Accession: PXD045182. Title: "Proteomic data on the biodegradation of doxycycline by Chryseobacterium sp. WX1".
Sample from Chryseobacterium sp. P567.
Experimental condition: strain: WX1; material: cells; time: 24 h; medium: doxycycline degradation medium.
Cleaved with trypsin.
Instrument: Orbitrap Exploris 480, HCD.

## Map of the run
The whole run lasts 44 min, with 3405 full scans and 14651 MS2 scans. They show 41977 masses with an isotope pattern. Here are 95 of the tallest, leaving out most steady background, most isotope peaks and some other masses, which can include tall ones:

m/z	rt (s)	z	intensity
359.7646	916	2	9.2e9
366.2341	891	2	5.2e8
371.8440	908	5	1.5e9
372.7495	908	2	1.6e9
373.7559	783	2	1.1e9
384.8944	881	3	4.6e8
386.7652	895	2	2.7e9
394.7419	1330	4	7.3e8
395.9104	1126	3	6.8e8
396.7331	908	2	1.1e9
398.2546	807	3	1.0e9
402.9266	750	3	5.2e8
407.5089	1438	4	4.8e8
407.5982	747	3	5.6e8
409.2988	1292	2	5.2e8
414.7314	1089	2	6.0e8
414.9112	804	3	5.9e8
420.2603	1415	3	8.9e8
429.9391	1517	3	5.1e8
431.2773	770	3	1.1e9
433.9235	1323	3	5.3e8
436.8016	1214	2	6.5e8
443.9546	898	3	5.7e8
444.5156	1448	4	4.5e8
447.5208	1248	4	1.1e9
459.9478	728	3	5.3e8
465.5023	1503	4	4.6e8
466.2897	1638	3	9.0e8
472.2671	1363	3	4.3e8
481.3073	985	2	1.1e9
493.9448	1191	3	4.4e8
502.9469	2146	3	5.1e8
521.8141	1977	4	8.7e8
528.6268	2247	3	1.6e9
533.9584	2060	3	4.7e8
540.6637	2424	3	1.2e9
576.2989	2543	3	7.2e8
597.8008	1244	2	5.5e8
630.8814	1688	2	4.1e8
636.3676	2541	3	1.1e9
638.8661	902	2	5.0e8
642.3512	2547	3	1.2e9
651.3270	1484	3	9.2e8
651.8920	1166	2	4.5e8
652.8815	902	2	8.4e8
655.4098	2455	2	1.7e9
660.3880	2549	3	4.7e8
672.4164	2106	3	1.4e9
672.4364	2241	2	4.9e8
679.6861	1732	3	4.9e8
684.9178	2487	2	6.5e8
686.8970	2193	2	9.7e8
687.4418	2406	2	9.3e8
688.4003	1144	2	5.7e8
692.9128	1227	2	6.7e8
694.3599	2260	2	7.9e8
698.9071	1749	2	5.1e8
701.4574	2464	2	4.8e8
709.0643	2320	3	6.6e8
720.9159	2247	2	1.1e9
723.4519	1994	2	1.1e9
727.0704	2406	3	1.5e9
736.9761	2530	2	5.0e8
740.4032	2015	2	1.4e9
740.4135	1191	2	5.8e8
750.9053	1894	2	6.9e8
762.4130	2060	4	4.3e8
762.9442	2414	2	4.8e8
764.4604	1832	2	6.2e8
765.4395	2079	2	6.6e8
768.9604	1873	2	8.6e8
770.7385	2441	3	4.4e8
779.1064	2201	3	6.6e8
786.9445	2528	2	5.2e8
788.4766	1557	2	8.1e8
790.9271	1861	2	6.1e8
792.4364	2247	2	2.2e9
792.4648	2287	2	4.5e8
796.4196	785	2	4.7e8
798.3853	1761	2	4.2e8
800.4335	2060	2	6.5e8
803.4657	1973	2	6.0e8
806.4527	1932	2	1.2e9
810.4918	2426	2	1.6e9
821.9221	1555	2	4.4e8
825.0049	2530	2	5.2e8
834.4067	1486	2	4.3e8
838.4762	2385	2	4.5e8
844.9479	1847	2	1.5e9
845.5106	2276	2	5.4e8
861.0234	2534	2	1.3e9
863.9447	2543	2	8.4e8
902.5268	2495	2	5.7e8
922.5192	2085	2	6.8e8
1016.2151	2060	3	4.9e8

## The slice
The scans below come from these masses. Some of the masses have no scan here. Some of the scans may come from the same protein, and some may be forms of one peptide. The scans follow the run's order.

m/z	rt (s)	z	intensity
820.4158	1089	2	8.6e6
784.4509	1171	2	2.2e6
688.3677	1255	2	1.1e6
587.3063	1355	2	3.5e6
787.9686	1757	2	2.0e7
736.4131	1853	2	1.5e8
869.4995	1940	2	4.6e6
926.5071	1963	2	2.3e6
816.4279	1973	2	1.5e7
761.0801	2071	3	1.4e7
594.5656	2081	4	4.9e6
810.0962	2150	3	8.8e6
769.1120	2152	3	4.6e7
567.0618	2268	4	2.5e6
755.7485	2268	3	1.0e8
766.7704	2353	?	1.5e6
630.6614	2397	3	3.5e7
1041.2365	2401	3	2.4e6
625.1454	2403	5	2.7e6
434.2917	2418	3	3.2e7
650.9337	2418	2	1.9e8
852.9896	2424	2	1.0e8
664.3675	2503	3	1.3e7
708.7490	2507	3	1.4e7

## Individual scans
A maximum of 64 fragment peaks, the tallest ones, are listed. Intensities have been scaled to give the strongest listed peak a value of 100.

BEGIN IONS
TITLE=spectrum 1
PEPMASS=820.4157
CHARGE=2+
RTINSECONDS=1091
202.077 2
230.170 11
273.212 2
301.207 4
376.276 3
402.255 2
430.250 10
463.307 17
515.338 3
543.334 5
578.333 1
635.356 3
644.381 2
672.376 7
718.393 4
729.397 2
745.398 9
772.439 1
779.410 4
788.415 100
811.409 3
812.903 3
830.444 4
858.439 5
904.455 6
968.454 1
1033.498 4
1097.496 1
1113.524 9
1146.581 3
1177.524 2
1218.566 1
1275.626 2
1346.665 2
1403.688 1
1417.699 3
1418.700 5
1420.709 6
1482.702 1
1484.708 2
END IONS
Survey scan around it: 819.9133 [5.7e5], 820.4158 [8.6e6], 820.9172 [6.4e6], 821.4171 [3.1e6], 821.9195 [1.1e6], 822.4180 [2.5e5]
Ranking:
1. [TMT6plex]-AEIEGEM[Oxidation]GDSK[TMT6plex] - firm, 99%
From: Protein RecA (recA, A0A0N1KSQ5, Chryseobacterium indologenes)
Explained peaks: 230.170 [whole tag] | 273.212 [a1] | 301.207 [b1] | 376.276 [y1] | 402.255 [a2] | 430.250 [b2] | 463.307 [y2] | 515.338 [a3] | 543.334 [b3] | 578.333 [y3] | 635.356 [y4] | 644.381 [a4] | 672.376 [b4] | 718.393 [y5-CH4SO] | 729.397 [b5] | 788.415 [p-CH4SO++] | 811.409 [p-H2O++] | 830.444 [a6] | 858.439 [b6] | 904.455 [y7-CH4SO] | 968.454 [y7] | 1033.498 [y8-CH4SO] | 1097.496 [y8] | 1113.524 [b9-CH4SO] | 1146.581 [y9-CH4SO] | 1177.524 [b9] | 1275.626 [y10-CH4SO]

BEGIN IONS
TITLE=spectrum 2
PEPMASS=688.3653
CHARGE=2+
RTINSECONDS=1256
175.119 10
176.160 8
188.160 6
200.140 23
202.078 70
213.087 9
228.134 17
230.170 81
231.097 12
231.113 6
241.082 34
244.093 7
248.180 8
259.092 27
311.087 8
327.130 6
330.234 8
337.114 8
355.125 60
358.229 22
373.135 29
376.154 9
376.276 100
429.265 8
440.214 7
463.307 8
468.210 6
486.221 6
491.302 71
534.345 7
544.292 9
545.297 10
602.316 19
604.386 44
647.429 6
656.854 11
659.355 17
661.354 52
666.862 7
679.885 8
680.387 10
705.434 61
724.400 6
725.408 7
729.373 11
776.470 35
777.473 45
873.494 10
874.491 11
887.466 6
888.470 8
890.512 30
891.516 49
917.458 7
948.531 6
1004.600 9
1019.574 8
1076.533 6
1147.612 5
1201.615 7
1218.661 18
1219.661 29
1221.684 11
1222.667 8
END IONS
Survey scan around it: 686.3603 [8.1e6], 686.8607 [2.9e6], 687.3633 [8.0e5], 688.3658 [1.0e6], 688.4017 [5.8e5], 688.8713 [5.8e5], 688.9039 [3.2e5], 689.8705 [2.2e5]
Ranking:
1. EENLNATIDK[TMT6plex] - firm, 99%
From: ABC transporter ATP-binding protein (EU348_06500, A0A411DKQ8, Chryseobacterium indologenes)
Explained peaks: 200.140 [int. NL-CO] | 228.134 [int. NL] | 230.170 [whole tag] | 231.097 [a2] | 241.082 [b2-H2O] | 244.093 [int. EN] | 259.092 [b2] | 355.125 [b3-H2O] | 373.135 [b3] | 376.276 [y1] | 468.210 [b4-H2O] | 486.221 [b4] | 491.302 [y2] | 604.386 [y3] | 705.434 [y4] | 776.470 [y5] | 873.494 [y6-NH3] | 874.491 [y6-NH3 iso1] | 890.512 [y6]

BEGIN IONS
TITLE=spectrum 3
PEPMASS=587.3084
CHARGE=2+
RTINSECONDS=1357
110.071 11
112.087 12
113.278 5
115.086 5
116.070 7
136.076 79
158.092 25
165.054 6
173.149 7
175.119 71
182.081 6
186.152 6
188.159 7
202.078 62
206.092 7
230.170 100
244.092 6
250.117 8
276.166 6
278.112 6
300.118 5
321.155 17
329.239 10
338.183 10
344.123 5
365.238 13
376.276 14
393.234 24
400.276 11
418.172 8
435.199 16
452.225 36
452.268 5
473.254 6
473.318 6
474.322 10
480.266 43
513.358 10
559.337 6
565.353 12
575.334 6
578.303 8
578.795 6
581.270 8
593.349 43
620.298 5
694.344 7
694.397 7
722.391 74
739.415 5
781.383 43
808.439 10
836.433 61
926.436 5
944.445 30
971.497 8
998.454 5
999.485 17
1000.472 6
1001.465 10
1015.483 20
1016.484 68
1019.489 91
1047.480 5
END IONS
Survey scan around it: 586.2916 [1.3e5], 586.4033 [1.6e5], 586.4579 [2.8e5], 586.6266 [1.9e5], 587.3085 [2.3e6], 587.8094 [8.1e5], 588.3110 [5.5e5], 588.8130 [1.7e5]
Ranking:
1. [TMT6plex]-SYLENYR - fair, 80%
2. [TMT6plex]-YSLENYR - speculative, 15%
The order of two neighbouring residues is in doubt.
From: MBL fold metallo-hydrolase (EG352_19500, A0AAD0Z2J7, Chryseobacterium indologenes), if the peptide is right
Explained peaks, assuming the first: 112.087 [imm. R-NH3] | 136.076 [imm. Y] | 158.092 [y1-NH3] | 175.119 [y1] | 230.170 [whole tag] | 244.092 [int. EN] | 250.117 [int. NY-CO] | 278.112 [int. NY] | 321.155 [y2-NH3] | 338.183 [y2] | 435.199 [y3-NH3] | 452.225 [y3] | 452.268 [a2] | 480.266 [b2] | 565.353 [a3] | 575.334 [b3-H2O] | 578.303 [p-H2O++] | 578.795 [p-NH3++] | 581.270 [y4] | 593.349 [b3] | 694.344 [y5] | 694.397 [a4] | 722.391 [b4] | 808.439 [a5] | 836.433 [b5]

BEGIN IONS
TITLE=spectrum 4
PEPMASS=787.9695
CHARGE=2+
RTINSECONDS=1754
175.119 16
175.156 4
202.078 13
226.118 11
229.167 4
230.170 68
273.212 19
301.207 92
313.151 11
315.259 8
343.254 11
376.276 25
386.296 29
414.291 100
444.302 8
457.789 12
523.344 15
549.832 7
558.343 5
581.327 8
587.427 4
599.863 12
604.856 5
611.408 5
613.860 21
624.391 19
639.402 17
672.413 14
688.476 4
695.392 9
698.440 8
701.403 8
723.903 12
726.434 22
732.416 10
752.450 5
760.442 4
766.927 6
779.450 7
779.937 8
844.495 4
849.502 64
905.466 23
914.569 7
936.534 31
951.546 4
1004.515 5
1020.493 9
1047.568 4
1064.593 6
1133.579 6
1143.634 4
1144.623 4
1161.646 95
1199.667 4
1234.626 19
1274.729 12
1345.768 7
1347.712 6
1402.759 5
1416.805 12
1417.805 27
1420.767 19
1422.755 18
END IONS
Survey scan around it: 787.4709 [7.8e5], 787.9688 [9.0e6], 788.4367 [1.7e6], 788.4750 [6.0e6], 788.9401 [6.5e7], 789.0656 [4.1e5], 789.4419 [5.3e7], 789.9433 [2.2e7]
Ranking:
1. [TMT6plex]-ALPQSPQTFK[TMT6plex] - firm, 99%
From: Aspartate--tRNA ligase (aspS, A0A411DI37, Chryseobacterium indologenes)
Explained peaks: 226.118 [int. PQ] | 230.170 [whole tag] | 273.212 [a1] | 301.207 [b1] | 313.151 [int. PQS] | 376.276 [y1] | 386.296 [a2] | 414.291 [b2] | 523.344 [y2] | 581.327 [y8++] | 611.408 [a4] | 624.391 [y3] | 639.402 [b4] | 698.440 [a5] | 726.434 [b5] | 752.450 [y4] | 779.450 [p-NH3++] | 849.502 [y5] | 936.534 [y6] | 951.546 [b7] | 1047.568 [y7-NH3] | 1064.593 [y7] | 1143.634 [y8-H2O] | 1144.623 [y8-NH3] | 1161.646 [y8] | 1199.667 [b9] | 1274.729 [y9]

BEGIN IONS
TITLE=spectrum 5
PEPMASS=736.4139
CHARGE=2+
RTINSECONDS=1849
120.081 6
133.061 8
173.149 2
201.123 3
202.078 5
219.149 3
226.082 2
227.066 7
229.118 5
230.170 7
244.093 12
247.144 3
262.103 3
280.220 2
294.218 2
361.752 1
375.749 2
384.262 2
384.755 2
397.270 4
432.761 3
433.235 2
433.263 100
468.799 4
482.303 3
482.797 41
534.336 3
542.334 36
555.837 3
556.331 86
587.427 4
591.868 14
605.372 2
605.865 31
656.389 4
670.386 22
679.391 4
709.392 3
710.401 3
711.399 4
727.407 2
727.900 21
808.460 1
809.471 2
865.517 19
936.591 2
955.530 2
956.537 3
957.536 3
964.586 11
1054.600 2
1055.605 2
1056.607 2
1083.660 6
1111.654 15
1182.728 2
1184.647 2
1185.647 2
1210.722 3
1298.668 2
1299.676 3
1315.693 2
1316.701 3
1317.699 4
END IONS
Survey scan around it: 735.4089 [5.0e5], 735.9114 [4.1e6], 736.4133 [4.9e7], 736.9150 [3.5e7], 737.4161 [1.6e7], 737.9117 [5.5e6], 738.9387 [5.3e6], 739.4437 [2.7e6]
Ranking:
1. [TMT6plex]-K[TMT6plex]YDVFVEN - firm, 99%
From: Acyl carrier protein (EU348_10525, A0A411DMK8, Chryseobacterium indologenes)
Explained peaks: 120.081 [imm. F] | 133.061 [y1] | 201.123 [int. VE-CO] | 219.149 [int. VF-CO] | 229.118 [int. VE] | 230.170 [whole tag] | 244.093 [y2-H2O] | 247.144 [int. VF] | 262.103 [y2] | 482.797 [b4++] | 556.331 [b5++] | 587.427 [b1] | 605.865 [b6++] | 670.386 [b7++] | 727.407 [p-H2O++] | 727.900 [p-NH3++] | 865.517 [b3] | 936.591 [a4] | 964.586 [b4] | 1083.660 [a5] | 1111.654 [b5] | 1182.728 [a6] | 1210.722 [b6]

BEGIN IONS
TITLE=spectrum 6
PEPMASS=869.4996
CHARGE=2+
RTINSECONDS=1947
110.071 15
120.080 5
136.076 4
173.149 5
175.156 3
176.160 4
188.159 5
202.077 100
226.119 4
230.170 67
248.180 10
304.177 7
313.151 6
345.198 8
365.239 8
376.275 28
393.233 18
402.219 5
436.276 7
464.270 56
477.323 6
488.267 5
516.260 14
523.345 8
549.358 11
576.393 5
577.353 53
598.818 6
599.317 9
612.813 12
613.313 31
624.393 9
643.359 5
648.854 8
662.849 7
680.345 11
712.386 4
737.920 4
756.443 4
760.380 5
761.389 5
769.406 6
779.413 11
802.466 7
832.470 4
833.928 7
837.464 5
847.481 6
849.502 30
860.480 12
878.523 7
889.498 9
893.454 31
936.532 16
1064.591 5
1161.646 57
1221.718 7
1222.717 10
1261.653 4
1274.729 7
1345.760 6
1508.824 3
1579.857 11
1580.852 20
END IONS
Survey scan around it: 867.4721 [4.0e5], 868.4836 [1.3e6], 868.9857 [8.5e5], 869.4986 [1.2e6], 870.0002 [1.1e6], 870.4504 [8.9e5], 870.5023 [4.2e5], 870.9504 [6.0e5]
Relative to scan 4, this peptide measures about 163.06 Da heavier. Recurring here: scan 4's y1, y2, y3, y5, y6, y7, y8 and y9. Shifted by that mass: that scan's b1 to 464.270 (b2 here), b2 to 577.353 (b3 here), b4 to 802.466 (b5 here), b5 to 889.498 (b6 here).
Ranking:
1. [TMT6plex]-YALPQSPQTFK[TMT6plex] - firm, 99%
From: Aspartate--tRNA ligase (aspS, A0A411DI37, Chryseobacterium indologenes)
Explained peaks: 120.080 [imm. F] | 136.076 [imm. Y] | 226.119 [int. PQ] | 230.170 [whole tag] | 313.151 [int. PQS] | 365.239 [a1] | 376.275 [y1] | 393.233 [b1] | 436.276 [a2] | 464.270 [b2] | 523.345 [y2] | 549.358 [a3] | 577.353 [b3] | 624.393 [y3] | 802.466 [b5] | 832.470 [y5-NH3] | 849.502 [y5] | 889.498 [b6] | 936.532 [y6] | 1064.591 [y7] | 1161.646 [y8] | 1274.729 [y9] | 1345.760 [y10]

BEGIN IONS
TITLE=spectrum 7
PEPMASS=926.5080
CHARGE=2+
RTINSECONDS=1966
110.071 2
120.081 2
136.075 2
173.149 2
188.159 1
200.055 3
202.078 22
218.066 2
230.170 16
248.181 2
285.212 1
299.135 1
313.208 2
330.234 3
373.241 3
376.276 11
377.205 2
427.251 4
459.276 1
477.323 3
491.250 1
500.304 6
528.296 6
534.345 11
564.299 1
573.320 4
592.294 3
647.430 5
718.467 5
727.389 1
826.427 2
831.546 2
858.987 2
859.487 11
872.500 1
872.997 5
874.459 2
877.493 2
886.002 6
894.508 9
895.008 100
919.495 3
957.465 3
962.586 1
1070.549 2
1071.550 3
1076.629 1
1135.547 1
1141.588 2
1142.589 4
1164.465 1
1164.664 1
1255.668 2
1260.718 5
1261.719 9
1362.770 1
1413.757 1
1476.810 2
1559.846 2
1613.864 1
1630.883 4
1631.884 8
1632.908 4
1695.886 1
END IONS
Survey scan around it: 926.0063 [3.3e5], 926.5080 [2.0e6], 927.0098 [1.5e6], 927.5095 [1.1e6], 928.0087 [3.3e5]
Ranking:
1. [TMT6plex]-M[Oxidation]NTPSNMLALGTK[TMT6plex] - firm, 99%
From: Thioredoxin family protein (EU348_06035, A0A411DK74, Chryseobacterium indologenes)
Explained peaks: 230.170 [whole tag] | 376.276 [y1] | 377.205 [b1] | 427.251 [b2-CH4SO] | 477.323 [y2] | 491.250 [b2] | 528.296 [b3-CH4SO] | 534.345 [y3] | 564.299 [a3] | 592.294 [b3] | 647.430 [y4] | 718.467 [y5] | 826.427 [b6-CH4SO] | 831.546 [y6] | 894.508 [p-CH4SO++] | 957.465 [b7-CH4SO] | 962.586 [y7] | 1070.549 [b8-CH4SO] | 1071.550 [b8-CH4SO iso1] | 1076.629 [y8] | 1141.588 [b9-CH4SO] | 1260.718 [y10]

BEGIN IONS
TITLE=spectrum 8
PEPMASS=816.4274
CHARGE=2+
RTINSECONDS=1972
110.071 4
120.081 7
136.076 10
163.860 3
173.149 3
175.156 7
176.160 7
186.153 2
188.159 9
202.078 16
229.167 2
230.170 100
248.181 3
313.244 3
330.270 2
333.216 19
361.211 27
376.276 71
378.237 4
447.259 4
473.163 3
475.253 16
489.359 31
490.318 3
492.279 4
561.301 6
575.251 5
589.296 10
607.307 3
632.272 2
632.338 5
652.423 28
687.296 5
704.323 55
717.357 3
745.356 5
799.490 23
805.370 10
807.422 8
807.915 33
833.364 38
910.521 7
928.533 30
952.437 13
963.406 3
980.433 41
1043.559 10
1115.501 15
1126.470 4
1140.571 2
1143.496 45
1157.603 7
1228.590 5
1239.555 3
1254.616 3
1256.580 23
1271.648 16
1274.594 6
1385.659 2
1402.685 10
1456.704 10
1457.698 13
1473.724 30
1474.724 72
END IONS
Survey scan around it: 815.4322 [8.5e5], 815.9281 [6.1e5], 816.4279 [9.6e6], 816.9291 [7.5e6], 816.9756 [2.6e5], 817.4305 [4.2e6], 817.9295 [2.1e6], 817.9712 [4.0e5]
Ranking:
1. [TMT6plex]-MNNDEFYIK[TMT6plex] - firm, 99%
From: Riboflavin biosynthesis protein RibD (ribD, A0A411DPK2, Chryseobacterium indologenes)
Explained peaks: 120.081 [imm. F] | 136.076 [imm. Y] | 230.170 [whole tag] | 333.216 [a1] | 361.211 [b1] | 376.276 [y1] | 447.259 [a2] | 473.163 [int. NNDE] | 475.253 [b2] | 489.359 [y2] | 561.301 [a3] | 589.296 [b3] | 652.423 [y3] | 687.296 [b4-NH3] | 704.323 [b4] | 799.490 [y4] | 805.370 [a5] | 807.422 [p-H2O++] | 807.915 [p-NH3++] | 833.364 [b5] | 910.521 [y5-H2O] | 928.533 [y5] | 952.437 [a6] | 963.406 [b6-NH3] | 980.433 [b6] | 1043.559 [y6] | 1115.501 [a7] | 1126.470 [b7-NH3] | 1140.571 [y7-NH3] | 1143.496 [b7] | 1157.603 [y7] | 1228.590 [a8] | 1239.555 [b8-NH3] | 1254.616 [y8-NH3] | 1256.580 [b8] | 1271.648 [y8]

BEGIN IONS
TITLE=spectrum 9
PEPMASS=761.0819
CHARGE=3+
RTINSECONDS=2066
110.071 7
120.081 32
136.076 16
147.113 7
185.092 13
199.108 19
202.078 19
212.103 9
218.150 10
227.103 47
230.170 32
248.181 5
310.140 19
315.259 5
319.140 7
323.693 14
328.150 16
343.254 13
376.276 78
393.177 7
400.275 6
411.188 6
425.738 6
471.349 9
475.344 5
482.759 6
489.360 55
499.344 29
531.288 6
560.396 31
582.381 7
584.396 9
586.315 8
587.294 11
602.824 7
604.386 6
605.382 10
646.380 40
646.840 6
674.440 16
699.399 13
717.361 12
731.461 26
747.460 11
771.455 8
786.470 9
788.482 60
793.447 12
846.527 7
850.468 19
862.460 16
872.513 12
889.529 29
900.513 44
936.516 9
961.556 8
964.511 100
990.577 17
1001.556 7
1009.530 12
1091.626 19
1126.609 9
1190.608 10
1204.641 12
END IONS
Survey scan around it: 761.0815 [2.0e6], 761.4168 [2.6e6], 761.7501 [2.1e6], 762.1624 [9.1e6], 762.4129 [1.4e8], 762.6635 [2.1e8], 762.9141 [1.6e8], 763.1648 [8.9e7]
Ranking:
1. [TMT6plex]-IGVM[Oxidation]FGNPETTTGGNALK[TMT6plex] - firm, 99%
From: Protein RecA (recA, A0A0N1KSQ5, Chryseobacterium indologenes)
Explained peaks: 120.081 [imm. F] | 199.108 [int. PE-CO] | 212.103 [int. NP] | 227.103 [int. PE] | 230.170 [whole tag] | 310.140 [int. PET-H2O] | 315.259 [a1] | 319.140 [int. FGN] | 328.150 [int. PET] | 343.254 [b1] | 376.276 [y1] | 400.275 [b2] | 471.349 [a3] | 489.360 [y2] | 499.344 [b3] | 560.396 [y3] | 582.381 [b4-CH4SO] | 646.380 [b4] | 674.440 [y4] | 731.461 [y5] | 771.455 [y6-NH3] | 786.470 [b6-CH4SO] | 788.482 [y6] | 793.447 [b5] | 850.468 [b6] | 889.529 [y7] | 900.513 [b7-CH4SO] | 936.516 [a7] | 964.511 [b7] | 990.577 [y8] | 1091.626 [y9] | 1126.609 [b9-CH4SO] | 1190.608 [b9]

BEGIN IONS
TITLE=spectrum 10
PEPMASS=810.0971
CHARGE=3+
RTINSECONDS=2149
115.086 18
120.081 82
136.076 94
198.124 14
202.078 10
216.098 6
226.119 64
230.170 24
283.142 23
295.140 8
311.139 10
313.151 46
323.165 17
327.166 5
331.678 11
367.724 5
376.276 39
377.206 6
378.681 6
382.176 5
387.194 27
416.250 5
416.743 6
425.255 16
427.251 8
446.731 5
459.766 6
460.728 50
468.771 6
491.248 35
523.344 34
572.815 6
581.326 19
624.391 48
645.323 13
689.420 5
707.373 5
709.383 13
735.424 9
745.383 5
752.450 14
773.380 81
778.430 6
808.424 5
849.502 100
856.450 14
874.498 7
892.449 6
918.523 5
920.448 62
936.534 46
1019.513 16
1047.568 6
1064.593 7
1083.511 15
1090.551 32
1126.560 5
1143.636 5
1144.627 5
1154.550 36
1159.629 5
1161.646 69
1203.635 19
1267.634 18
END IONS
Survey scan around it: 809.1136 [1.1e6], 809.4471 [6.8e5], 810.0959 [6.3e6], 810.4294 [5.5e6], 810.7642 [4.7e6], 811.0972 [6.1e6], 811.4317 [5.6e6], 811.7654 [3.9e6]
Relative to scan 6, this peptide measures about 690.28 Da heavier. Shared peaks include scan 6's y1, y2, y3, y5, y6, y7 and y8. Moved by the same mass: scan 6's b1 to 1083.511 (b7 here), b2 to 1154.550 (b8 here), b3 to 1267.634 (b9 here).
Ranking:
1. [TMT6plex]-M[Oxidation]NPGQFYALPQSPQTFK[TMT6plex] - firm, 99%
From: Aspartate--tRNA ligase (aspS, A0A411DI37, Chryseobacterium indologenes)
Explained peaks: 120.081 [imm. F] | 136.076 [imm. Y] | 198.124 [int. PQ-CO] | 216.098 [int. QS] | 226.119 [int. PQ] | 230.170 [whole tag] | 283.142 [int. PGQ] | 295.140 [int. PQS-H2O] | 311.139 [int. FY] | 313.151 [int. PQS] | 327.166 [int. PQT] | 367.724 [y4-H2O++] | 376.276 [y1] | 377.206 [b1] | 382.176 [int. FYA] | 416.250 [y5-H2O++] | 416.743 [y5-NH3++] | 425.255 [y5++] | 427.251 [b2-CH4SO] | 459.766 [y6-H2O++] | 468.771 [y6++] | 491.248 [b2] | 523.344 [y2] | 572.815 [y8-NH3++] | 581.326 [y8++] | 624.391 [y3] | 645.323 [b4] | 709.383 [b5-CH4SO] | 735.424 [y4-NH3] | 745.383 [a5] | 752.450 [y4] | 773.380 [b5] | 849.502 [y5] | 856.450 [b6-CH4SO] | 892.449 [a6] | 918.523 [y6-H2O] | 920.448 [b6] | 936.534 [y6] | 1019.513 [b7-CH4SO] | 1047.568 [y7-NH3] | 1064.593 [y7] | 1083.511 [b7] | 1090.551 [b8-CH4SO] | 1126.560 [a8] | 1143.636 [y8-H2O] | 1144.627 [y8-NH3] | 1154.550 [b8] | 1161.646 [y8] | 1203.635 [b9-CH4SO] | 1267.634 [b9]

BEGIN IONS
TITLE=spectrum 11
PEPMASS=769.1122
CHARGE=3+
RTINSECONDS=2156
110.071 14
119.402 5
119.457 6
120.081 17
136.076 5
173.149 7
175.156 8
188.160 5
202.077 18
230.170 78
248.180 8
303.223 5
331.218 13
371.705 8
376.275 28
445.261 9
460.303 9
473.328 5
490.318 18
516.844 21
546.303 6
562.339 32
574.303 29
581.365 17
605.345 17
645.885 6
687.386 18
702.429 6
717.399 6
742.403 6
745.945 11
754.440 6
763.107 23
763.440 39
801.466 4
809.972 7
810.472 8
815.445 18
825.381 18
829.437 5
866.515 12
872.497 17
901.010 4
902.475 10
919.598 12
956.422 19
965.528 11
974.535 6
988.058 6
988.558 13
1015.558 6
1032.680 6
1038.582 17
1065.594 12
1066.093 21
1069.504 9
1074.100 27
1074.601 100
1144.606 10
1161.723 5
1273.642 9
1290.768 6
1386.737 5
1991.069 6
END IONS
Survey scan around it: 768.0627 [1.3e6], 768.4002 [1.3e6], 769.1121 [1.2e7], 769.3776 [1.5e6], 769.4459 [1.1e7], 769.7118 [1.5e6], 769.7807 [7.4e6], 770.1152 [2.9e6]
Ranking:
1. [TMT6plex]-TNELQSLEELK[TMT6plex]GEK[TMT6plex] - tentative, 50%
2. [TMT6plex]-TNEIQSLEELK[TMT6plex]GEK[TMT6plex] - tentative, 50%
These differ only by I and L, which have the same mass.
From: Thioredoxin family protein (EU348_06035, A0A411DK74, Chryseobacterium indologenes)
Explained peaks, assuming the first: 230.170 [whole tag] | 303.223 [a1] | 331.218 [b1] | 376.275 [y1] | 445.261 [b2] | 460.303 [y4++] | 516.844 [y5++] | 546.303 [a3] | 562.339 [y3] | 574.303 [b3] | 581.365 [y6++] | 645.885 [y7++] | 687.386 [b4] | 702.429 [y8++] | 745.945 [y9++] | 763.107 [p-H2O+++] | 763.440 [p-NH3+++] | 801.466 [y10-NH3++] | 809.972 [y10++] | 810.472 [y10++ iso1] | 815.445 [b5] | 866.515 [y11++] | 872.497 [b11++] | 901.010 [b12++] | 902.475 [b6] | 919.598 [y4] | 965.528 [b13++] | 988.058 [y13++] | 988.558 [y13++ iso1] | 1015.558 [b7] | 1032.680 [y5] | 1144.606 [b8] | 1161.723 [y6] | 1273.642 [b9] | 1290.768 [y7] | 1386.737 [b10]

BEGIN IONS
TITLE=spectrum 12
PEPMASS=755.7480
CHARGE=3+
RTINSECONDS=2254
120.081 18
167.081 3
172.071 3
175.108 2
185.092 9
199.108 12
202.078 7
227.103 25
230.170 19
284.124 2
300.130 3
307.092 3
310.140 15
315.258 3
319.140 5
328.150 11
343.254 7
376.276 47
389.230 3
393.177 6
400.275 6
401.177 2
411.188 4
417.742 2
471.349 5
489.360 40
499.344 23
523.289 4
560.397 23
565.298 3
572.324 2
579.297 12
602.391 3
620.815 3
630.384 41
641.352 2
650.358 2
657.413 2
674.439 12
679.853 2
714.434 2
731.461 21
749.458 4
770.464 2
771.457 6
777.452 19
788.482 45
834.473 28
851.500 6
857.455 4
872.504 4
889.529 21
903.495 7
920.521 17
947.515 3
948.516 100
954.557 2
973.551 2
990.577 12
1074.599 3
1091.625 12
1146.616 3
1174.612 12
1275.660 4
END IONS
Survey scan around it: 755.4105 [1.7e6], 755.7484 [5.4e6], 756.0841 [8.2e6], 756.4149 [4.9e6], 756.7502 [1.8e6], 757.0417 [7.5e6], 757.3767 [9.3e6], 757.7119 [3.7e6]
Against scan 9, the neutral mass is about 16.00 Da lighter. Shared peaks include that scan's y2, y3, y4, y5, y6, y7, y8 and y9. Moved by the same mass: that scan's b4 to 630.384, b5 to 777.452, b6 to 834.473, b7 to 948.516, b9 to 1174.612.
Ranking:
1. [TMT6plex]-IGVMFGNPETTTGGNALK[TMT6plex] - firm, 99%
From: Protein RecA (recA, A0A0N1KSQ5, Chryseobacterium indologenes)
Explained peaks: 120.081 [imm. F] | 172.071 [int. GN] | 199.108 [int. PE-CO] | 227.103 [int. PE] | 230.170 [whole tag] | 300.130 [int. GGNA] | 310.140 [int. PET-H2O] | 315.258 [a1] | 319.140 [int. FGN] | 328.150 [int. PET] | 343.254 [b1] | 376.276 [y1] | 400.275 [b2] | 471.349 [a3] | 489.360 [y2] | 499.344 [b3] | 560.397 [y3] | 602.391 [a4] | 630.384 [b4] | 650.358 [y11-H2O++] | 657.413 [y4-NH3] | 674.439 [y4] | 714.434 [y5-NH3] | 731.461 [y5] | 749.458 [a5] | 771.457 [y6-NH3] | 777.452 [b5] | 788.482 [y6] | 834.473 [b6] | 872.504 [y7-NH3] | 889.529 [y7] | 920.521 [a7] | 948.516 [b7] | 973.551 [y8-NH3] | 990.577 [y8] | 1074.599 [y9-NH3] | 1091.625 [y9] | 1146.616 [a9] | 1174.612 [b9] | 1275.660 [b10]

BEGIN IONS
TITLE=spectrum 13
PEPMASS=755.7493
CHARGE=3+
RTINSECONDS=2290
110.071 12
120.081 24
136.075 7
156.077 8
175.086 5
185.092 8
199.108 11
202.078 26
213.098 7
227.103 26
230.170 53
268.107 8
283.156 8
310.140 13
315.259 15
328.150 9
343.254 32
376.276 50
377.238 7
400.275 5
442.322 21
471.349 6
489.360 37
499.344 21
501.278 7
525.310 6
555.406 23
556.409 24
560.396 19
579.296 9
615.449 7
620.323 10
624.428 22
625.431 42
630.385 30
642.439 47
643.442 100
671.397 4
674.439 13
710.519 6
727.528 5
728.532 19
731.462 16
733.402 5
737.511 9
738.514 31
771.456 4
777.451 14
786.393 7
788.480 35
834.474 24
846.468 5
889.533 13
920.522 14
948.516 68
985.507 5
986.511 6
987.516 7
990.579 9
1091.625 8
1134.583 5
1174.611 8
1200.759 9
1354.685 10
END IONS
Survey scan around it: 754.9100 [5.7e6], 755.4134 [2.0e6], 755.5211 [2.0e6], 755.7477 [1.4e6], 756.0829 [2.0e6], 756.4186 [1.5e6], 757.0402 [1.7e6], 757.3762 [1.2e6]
Same precursor as scan 12. Recurring here: scan 12's y2, y3, y4, y5, y6, y7, y8 and y9.
Ranking:
1. [TMT6plex]-IGVMFGNPETTTGGNALK[TMT6plex] - firm, 99%
From: Protein RecA (recA, A0A0N1KSQ5, Chryseobacterium indologenes)
Explained peaks: 120.081 [imm. F] | 199.108 [int. PE-CO] | 227.103 [int. PE] | 230.170 [whole tag] | 310.140 [int. PET-H2O] | 315.259 [a1] | 328.150 [int. PET] | 343.254 [b1] | 376.276 [y1] | 400.275 [b2] | 471.349 [a3] | 489.360 [y2] | 499.344 [b3] | 560.396 [y3] | 630.385 [b4] | 674.439 [y4] | 731.462 [y5] | 771.456 [y6-NH3] | 777.451 [b5] | 788.480 [y6] | 834.474 [b6] | 889.533 [y7] | 920.522 [a7] | 948.516 [b7] | 990.579 [y8] | 1091.625 [y9] | 1174.611 [b9]

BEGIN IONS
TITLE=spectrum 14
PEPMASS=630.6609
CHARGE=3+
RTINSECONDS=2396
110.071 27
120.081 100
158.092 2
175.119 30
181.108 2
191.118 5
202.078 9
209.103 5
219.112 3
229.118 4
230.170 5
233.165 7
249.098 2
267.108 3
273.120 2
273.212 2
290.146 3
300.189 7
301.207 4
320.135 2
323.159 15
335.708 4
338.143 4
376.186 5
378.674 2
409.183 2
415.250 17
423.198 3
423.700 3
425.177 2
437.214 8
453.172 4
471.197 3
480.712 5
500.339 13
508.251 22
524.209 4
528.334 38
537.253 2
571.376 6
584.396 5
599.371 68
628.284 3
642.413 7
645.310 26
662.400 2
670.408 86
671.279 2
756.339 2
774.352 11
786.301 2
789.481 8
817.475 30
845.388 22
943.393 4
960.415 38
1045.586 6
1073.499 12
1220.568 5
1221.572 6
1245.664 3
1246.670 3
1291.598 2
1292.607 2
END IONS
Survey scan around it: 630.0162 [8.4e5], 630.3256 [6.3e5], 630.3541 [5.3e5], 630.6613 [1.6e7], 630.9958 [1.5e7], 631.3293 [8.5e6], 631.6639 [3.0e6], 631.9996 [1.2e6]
Ranking:
1. [TMT6plex]-AGGIAAFIDAEHAFDR - firm, 99%
From: Protein RecA (recA, A0A0N1KSQ5, Chryseobacterium indologenes)
Explained peaks: 110.071 [imm. H] | 120.081 [imm. F] | 158.092 [y1-NH3] | 175.119 [y1] | 181.108 [int. HA-CO] | 209.103 [int. HA] | 219.112 [y3++] | 229.118 [int. ID] | 230.170 [whole tag] | 249.098 [int. EH-H2O] | 267.108 [int. EH] | 273.120 [y2-NH3] | 273.212 [a1] | 290.146 [y2] | 301.207 [b1] | 320.135 [int. AEH-H2O] | 323.159 [y5++] | 338.143 [int. AEH] | 376.186 [int. FID] | 378.674 [y6-H2O++] | 409.183 [int. AEHA] | 415.250 [b3] | 423.198 [y7++] | 423.700 [y7++ iso1] | 437.214 [y3] | 453.172 [int. DAEH] | 471.197 [int. HAFD] | 480.712 [y8++] | 500.339 [a4] | 508.251 [y4] | 528.334 [b4] | 537.253 [y9++] | 571.376 [a5] | 599.371 [b5] | 628.284 [y5-NH3] | 642.413 [a6] | 645.310 [y5] | 670.408 [b6] | 756.339 [y6-H2O] | 774.352 [y6] | 789.481 [a7] | 817.475 [b7] | 845.388 [y7] | 943.393 [y8-NH3] | 960.415 [y8] | 1045.586 [b9] | 1073.499 [y9] | 1220.568 [y10] | 1221.572 [y10 iso1] | 1245.664 [b11] | 1246.670 [b11 iso1] | 1291.598 [y11] | 1292.607 [y11 iso1]

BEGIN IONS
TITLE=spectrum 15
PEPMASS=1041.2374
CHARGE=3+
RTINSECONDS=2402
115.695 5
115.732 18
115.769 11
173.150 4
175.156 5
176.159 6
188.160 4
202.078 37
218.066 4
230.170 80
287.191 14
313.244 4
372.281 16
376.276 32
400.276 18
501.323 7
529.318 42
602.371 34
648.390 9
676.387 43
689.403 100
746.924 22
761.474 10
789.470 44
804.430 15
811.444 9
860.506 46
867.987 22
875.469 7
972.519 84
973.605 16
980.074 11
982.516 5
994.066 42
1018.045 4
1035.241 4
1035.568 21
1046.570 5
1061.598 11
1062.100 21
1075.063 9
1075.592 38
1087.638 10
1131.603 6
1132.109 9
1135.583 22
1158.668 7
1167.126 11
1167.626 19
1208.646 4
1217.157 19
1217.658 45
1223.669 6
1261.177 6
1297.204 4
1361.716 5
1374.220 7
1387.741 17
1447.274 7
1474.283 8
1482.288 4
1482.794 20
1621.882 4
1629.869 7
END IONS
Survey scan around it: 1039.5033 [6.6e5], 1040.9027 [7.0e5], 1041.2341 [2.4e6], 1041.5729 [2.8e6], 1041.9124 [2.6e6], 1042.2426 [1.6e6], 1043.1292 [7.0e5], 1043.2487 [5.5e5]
Ranking:
1. [TMT6plex]-GIEFIAINANDIEK[TMT6plex]YPADSPEK[TMT6plex] - firm, 99%
From: Thioredoxin family protein (EU348_06035, A0A411DK74, Chryseobacterium indologenes)
Explained peaks: 230.170 [whole tag] | 287.191 [b1] | 372.281 [a2] | 376.276 [y1] | 400.276 [b2] | 501.323 [a3] | 529.318 [b3] | 602.371 [y3] | 648.390 [a4] | 676.387 [b4] | 689.403 [y4] | 746.924 [y9++] | 761.474 [a5] | 789.470 [b5] | 804.430 [y5] | 811.444 [y10++] | 860.506 [b6] | 867.987 [y11++] | 875.469 [y6] | 972.519 [y7] | 982.516 [y13++] | 994.066 [b14++] | 1018.045 [y14++] | 1035.241 [p-H2O+++] | 1035.568 [p-NH3+++] | 1075.063 [y15++] | 1075.592 [b15++] | 1087.638 [b8] | 1131.603 [y16++] | 1132.109 [y16++ iso1] | 1135.583 [y8] | 1158.668 [b9] | 1167.126 [y17++] | 1167.626 [y17++ iso1] | 1208.646 [b18-NH3++] | 1217.157 [b18++] | 1217.658 [b18++ iso1] | 1223.669 [y18++] | 1297.204 [y19++] | 1361.716 [y20++] | 1387.741 [b11] | 1621.882 [y10] | 1629.869 [b13]

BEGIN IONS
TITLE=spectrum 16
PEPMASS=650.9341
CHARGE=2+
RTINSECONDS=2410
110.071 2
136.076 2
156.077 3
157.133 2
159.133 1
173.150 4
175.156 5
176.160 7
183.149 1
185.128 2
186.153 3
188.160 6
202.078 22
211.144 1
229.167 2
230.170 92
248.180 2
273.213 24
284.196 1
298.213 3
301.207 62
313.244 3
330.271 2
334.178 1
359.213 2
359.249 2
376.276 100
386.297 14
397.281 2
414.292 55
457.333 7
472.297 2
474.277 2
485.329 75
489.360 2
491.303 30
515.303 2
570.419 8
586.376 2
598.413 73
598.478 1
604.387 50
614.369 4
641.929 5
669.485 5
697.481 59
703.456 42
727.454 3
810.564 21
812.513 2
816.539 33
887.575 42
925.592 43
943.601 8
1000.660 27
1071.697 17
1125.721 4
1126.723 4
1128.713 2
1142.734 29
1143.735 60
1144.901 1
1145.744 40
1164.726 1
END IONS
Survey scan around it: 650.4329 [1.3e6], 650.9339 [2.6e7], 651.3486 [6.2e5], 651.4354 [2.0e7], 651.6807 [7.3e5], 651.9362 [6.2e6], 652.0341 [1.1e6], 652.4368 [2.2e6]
Ranking:
1. [TMT6plex]-ALALVLDK[TMT6plex] - firm, 99%
From: Protein RecA (recA, A0A0N1KSQ5, Chryseobacterium indologenes)
Explained peaks: 157.133 [int. LA-CO] | 185.128 [int. LA] | 230.170 [whole tag] | 273.213 [a1] | 284.196 [int. ALV] | 298.213 [int. LAL] | 301.207 [b1] | 359.249 [y1-NH3] | 376.276 [y1] | 386.297 [a2] | 397.281 [int. LALV] | 414.292 [b2] | 457.333 [a3] | 474.277 [y2-NH3] | 485.329 [b3] | 491.303 [y2] | 570.419 [a4] | 586.376 [y3-H2O] | 598.413 [b4] | 604.387 [y3] | 641.929 [p-H2O++] | 669.485 [a5] | 697.481 [b5] | 703.456 [y4] | 810.564 [b6] | 816.539 [y5] | 887.575 [y6] | 925.592 [b7] | 1000.660 [y7]

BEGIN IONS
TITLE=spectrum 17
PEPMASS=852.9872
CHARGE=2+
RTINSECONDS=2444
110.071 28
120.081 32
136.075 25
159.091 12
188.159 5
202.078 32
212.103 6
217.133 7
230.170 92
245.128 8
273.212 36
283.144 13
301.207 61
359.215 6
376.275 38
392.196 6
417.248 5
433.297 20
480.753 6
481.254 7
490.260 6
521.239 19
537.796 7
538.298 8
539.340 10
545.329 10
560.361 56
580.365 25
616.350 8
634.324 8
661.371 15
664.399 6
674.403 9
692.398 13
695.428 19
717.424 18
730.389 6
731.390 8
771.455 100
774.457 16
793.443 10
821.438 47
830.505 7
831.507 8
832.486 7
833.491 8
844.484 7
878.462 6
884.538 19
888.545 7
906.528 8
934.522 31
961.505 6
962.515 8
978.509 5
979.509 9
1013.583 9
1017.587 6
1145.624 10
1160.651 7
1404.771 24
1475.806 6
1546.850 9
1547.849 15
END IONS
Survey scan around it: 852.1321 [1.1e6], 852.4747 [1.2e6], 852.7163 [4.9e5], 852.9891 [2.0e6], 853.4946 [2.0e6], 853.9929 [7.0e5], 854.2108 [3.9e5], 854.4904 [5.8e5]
Ranking:
1. [TMT6plex]-APFFELPNPSK[TMT6plex] - firm, 99%
From: Thioredoxin family protein (EU348_06035, A0A411DK74, Chryseobacterium indologenes)
Explained peaks: 120.081 [imm. F] | 212.103 [int. PN] | 217.133 [int. PF-CO] | 230.170 [whole tag] | 245.128 [int. PF] | 273.212 [a1] | 301.207 [b1] | 376.275 [y1] | 392.196 [int. PFF] | 521.239 [int. PFFE] | 545.329 [b3] | 560.361 [y3] | 634.324 [int. PFFEL] | 664.399 [a4] | 674.403 [y4] | 692.398 [b4] | 771.455 [y5] | 793.443 [a5] | 821.438 [b5] | 844.484 [p-NH3++] | 884.538 [y6] | 906.528 [a6] | 934.522 [b6] | 1013.583 [y7] | 1145.624 [b8] | 1160.651 [y8] | 1404.771 [y10]

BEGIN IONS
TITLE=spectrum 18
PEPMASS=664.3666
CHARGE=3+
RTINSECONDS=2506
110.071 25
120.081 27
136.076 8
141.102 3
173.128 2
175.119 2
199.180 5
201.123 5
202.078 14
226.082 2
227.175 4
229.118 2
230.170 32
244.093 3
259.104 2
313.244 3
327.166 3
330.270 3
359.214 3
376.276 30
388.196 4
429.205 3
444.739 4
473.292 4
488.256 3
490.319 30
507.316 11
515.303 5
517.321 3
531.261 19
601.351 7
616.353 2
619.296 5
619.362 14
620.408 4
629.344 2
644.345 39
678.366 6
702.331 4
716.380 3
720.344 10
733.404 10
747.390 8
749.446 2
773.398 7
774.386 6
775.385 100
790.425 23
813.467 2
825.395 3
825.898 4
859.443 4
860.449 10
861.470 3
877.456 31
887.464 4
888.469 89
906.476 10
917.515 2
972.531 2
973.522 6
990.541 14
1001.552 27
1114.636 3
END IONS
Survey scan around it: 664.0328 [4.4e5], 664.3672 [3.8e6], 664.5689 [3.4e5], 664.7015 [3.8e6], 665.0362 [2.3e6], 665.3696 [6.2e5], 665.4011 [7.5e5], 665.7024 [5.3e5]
Ranking:
1. [TMT6plex]-EGDLMLILSGNENK[TMT6plex] - firm, 99%
From: Aspartate--tRNA ligase (aspS, A0A411DI37, Chryseobacterium indologenes)
Explained peaks: 173.128 [int. LS-CO] | 199.180 [int. LI-CO] | 201.123 [int. LS] | 226.082 [int. NE-H2O] | 227.175 [int. LI] | 229.118 [int. DL] | 230.170 [whole tag] | 244.093 [int. NE] | 259.104 [int. SGN] | 359.214 [b1] | 376.276 [y1] | 473.292 [y2-NH3] | 490.319 [y2] | 531.261 [b3] | 601.351 [y3-H2O] | 616.353 [a4] | 619.362 [y3] | 644.345 [b4] | 716.380 [y4-NH3] | 733.404 [y4] | 747.390 [a5] | 773.398 [y5-NH3] | 775.385 [b5] | 790.425 [y5] | 859.443 [y6-H2O] | 877.456 [y6] | 888.469 [b6] | 972.531 [y7-H2O] | 973.522 [y7-NH3] | 990.541 [y7] | 1001.552 [b7] | 1114.636 [b8]
Probable second peptide in the scan: [TMT6plex]-EGVYLDFSTEIMK[TMT6plex]/3 at m/z 664.03, with 507.316 [y2] | 515.303 [b3] | 678.366 [b4] | 749.446 [y4] | 906.476 [b6]

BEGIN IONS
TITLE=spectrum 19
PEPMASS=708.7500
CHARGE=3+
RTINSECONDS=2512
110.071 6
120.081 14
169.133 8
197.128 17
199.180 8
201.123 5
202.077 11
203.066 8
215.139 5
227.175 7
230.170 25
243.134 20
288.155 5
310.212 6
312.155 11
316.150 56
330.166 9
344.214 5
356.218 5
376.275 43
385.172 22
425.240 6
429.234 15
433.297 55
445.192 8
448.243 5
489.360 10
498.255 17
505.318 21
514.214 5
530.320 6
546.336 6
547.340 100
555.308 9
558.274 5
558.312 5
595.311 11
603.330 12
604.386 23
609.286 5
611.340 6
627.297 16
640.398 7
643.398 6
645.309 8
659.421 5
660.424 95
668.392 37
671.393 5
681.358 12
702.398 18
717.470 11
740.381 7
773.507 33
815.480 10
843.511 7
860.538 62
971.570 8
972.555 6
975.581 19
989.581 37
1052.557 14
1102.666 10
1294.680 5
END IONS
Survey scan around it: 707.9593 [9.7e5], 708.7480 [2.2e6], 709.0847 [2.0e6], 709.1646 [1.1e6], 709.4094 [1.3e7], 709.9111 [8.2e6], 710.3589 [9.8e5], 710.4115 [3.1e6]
Ranking:
1. [TMT6plex]-NPNIPTGEIELLVEK[TMT6plex] - tentative, 50%
2. [TMT6plex]-NPNIPTGEIEILVEK[TMT6plex] - tentative, 50%
These differ only by I and L, which have the same mass.
From: Aspartate--tRNA ligase (aspS, A0A411DI37, Chryseobacterium indologenes)
Explained peaks, assuming the first: 230.170 [whole tag] | 344.214 [b1] | 376.275 [y1] | 505.318 [y2] | 555.308 [b3] | 604.386 [y3] | 640.398 [a4] | 668.392 [b4] | 671.393 [y10-H2O++] | 717.470 [y4] | 1052.557 [b8] | 1294.680 [b10]

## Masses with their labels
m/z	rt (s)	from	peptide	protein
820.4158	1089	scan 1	[TMT6plex]-AEIEGEM[Oxidation]GDSK[TMT6plex]	recA
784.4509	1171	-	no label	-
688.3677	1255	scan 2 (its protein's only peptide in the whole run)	EENLNATIDK[TMT6plex]	ABC transporter ATP-binding protein (A0A411DKQ8) (rests on one peptide)
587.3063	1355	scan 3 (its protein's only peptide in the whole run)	[TMT6plex]-SYLENYR (uncertain)	MBL fold metallo-hydrolase (A0AAD0Z2J7), if the peptide is right (rests on one peptide)
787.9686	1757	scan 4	[TMT6plex]-ALPQSPQTFK[TMT6plex]	aspS
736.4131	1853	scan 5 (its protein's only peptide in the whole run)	[TMT6plex]-K[TMT6plex]YDVFVEN	Acyl carrier protein (A0A411DMK8) (rests on one peptide)
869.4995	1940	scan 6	[TMT6plex]-YALPQSPQTFK[TMT6plex]	aspS
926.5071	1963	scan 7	[TMT6plex]-M[Oxidation]NTPSNMLALGTK[TMT6plex]	Thioredoxin family protein (A0A411DK74)
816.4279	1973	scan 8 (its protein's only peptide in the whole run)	[TMT6plex]-MNNDEFYIK[TMT6plex]	ribD (rests on one peptide)
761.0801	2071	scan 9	[TMT6plex]-IGVM[Oxidation]FGNPETTTGGNALK[TMT6plex]	recA
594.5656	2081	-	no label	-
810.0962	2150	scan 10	[TMT6plex]-M[Oxidation]NPGQFYALPQSPQTFK[TMT6plex]	aspS
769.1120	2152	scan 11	[TMT6plex]-TNELQSLEELK[TMT6plex]GEK[TMT6plex] (I or L uncertain)	Thioredoxin family protein (A0A411DK74)
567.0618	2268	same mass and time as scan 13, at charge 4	[TMT6plex]-IGVMFGNPETTTGGNALK[TMT6plex]	recA
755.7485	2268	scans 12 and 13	[TMT6plex]-IGVMFGNPETTTGGNALK[TMT6plex]	recA
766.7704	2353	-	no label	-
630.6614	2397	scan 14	[TMT6plex]-AGGIAAFIDAEHAFDR	recA
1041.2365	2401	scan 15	[TMT6plex]-GIEFIAINANDIEK[TMT6plex]YPADSPEK[TMT6plex]	Thioredoxin family protein (A0A411DK74)
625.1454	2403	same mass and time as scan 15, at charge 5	[TMT6plex]-GIEFIAINANDIEK[TMT6plex]YPADSPEK[TMT6plex]	Thioredoxin family protein (A0A411DK74)
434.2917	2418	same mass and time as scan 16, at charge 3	[TMT6plex]-ALALVLDK[TMT6plex]	recA
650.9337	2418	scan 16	[TMT6plex]-ALALVLDK[TMT6plex]	recA
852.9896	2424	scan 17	[TMT6plex]-APFFELPNPSK[TMT6plex]	Thioredoxin family protein (A0A411DK74)
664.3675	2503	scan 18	[TMT6plex]-EGDLMLILSGNENK[TMT6plex]	aspS
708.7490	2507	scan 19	[TMT6plex]-NPNIPTGEIELLVEK[TMT6plex] (I or L uncertain)	aspS

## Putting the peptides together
- Scans 1, 9, 12, 13, 14 and 16: 4 peptides of Protein RecA (recA, A0A0N1KSQ5, Chryseobacterium indologenes). These scans cover residues 10-17, 88-103, 155-165 and 201-218 of its 334 residues.
- Scans 4, 6, 10, 18 and 19: 5 peptides of Aspartate--tRNA ligase (aspS, A0A411DI37, Chryseobacterium indologenes). These scans cover residues 85-99, 185-201 and 384-397 of its 584 residues.
- Scans 7, 11, 15 and 17: 4 peptides of Thioredoxin family protein (EU348_06035, A0A411DK74, Chryseobacterium indologenes). These scans cover residues 1-38 and 70-91 of its 184 residues.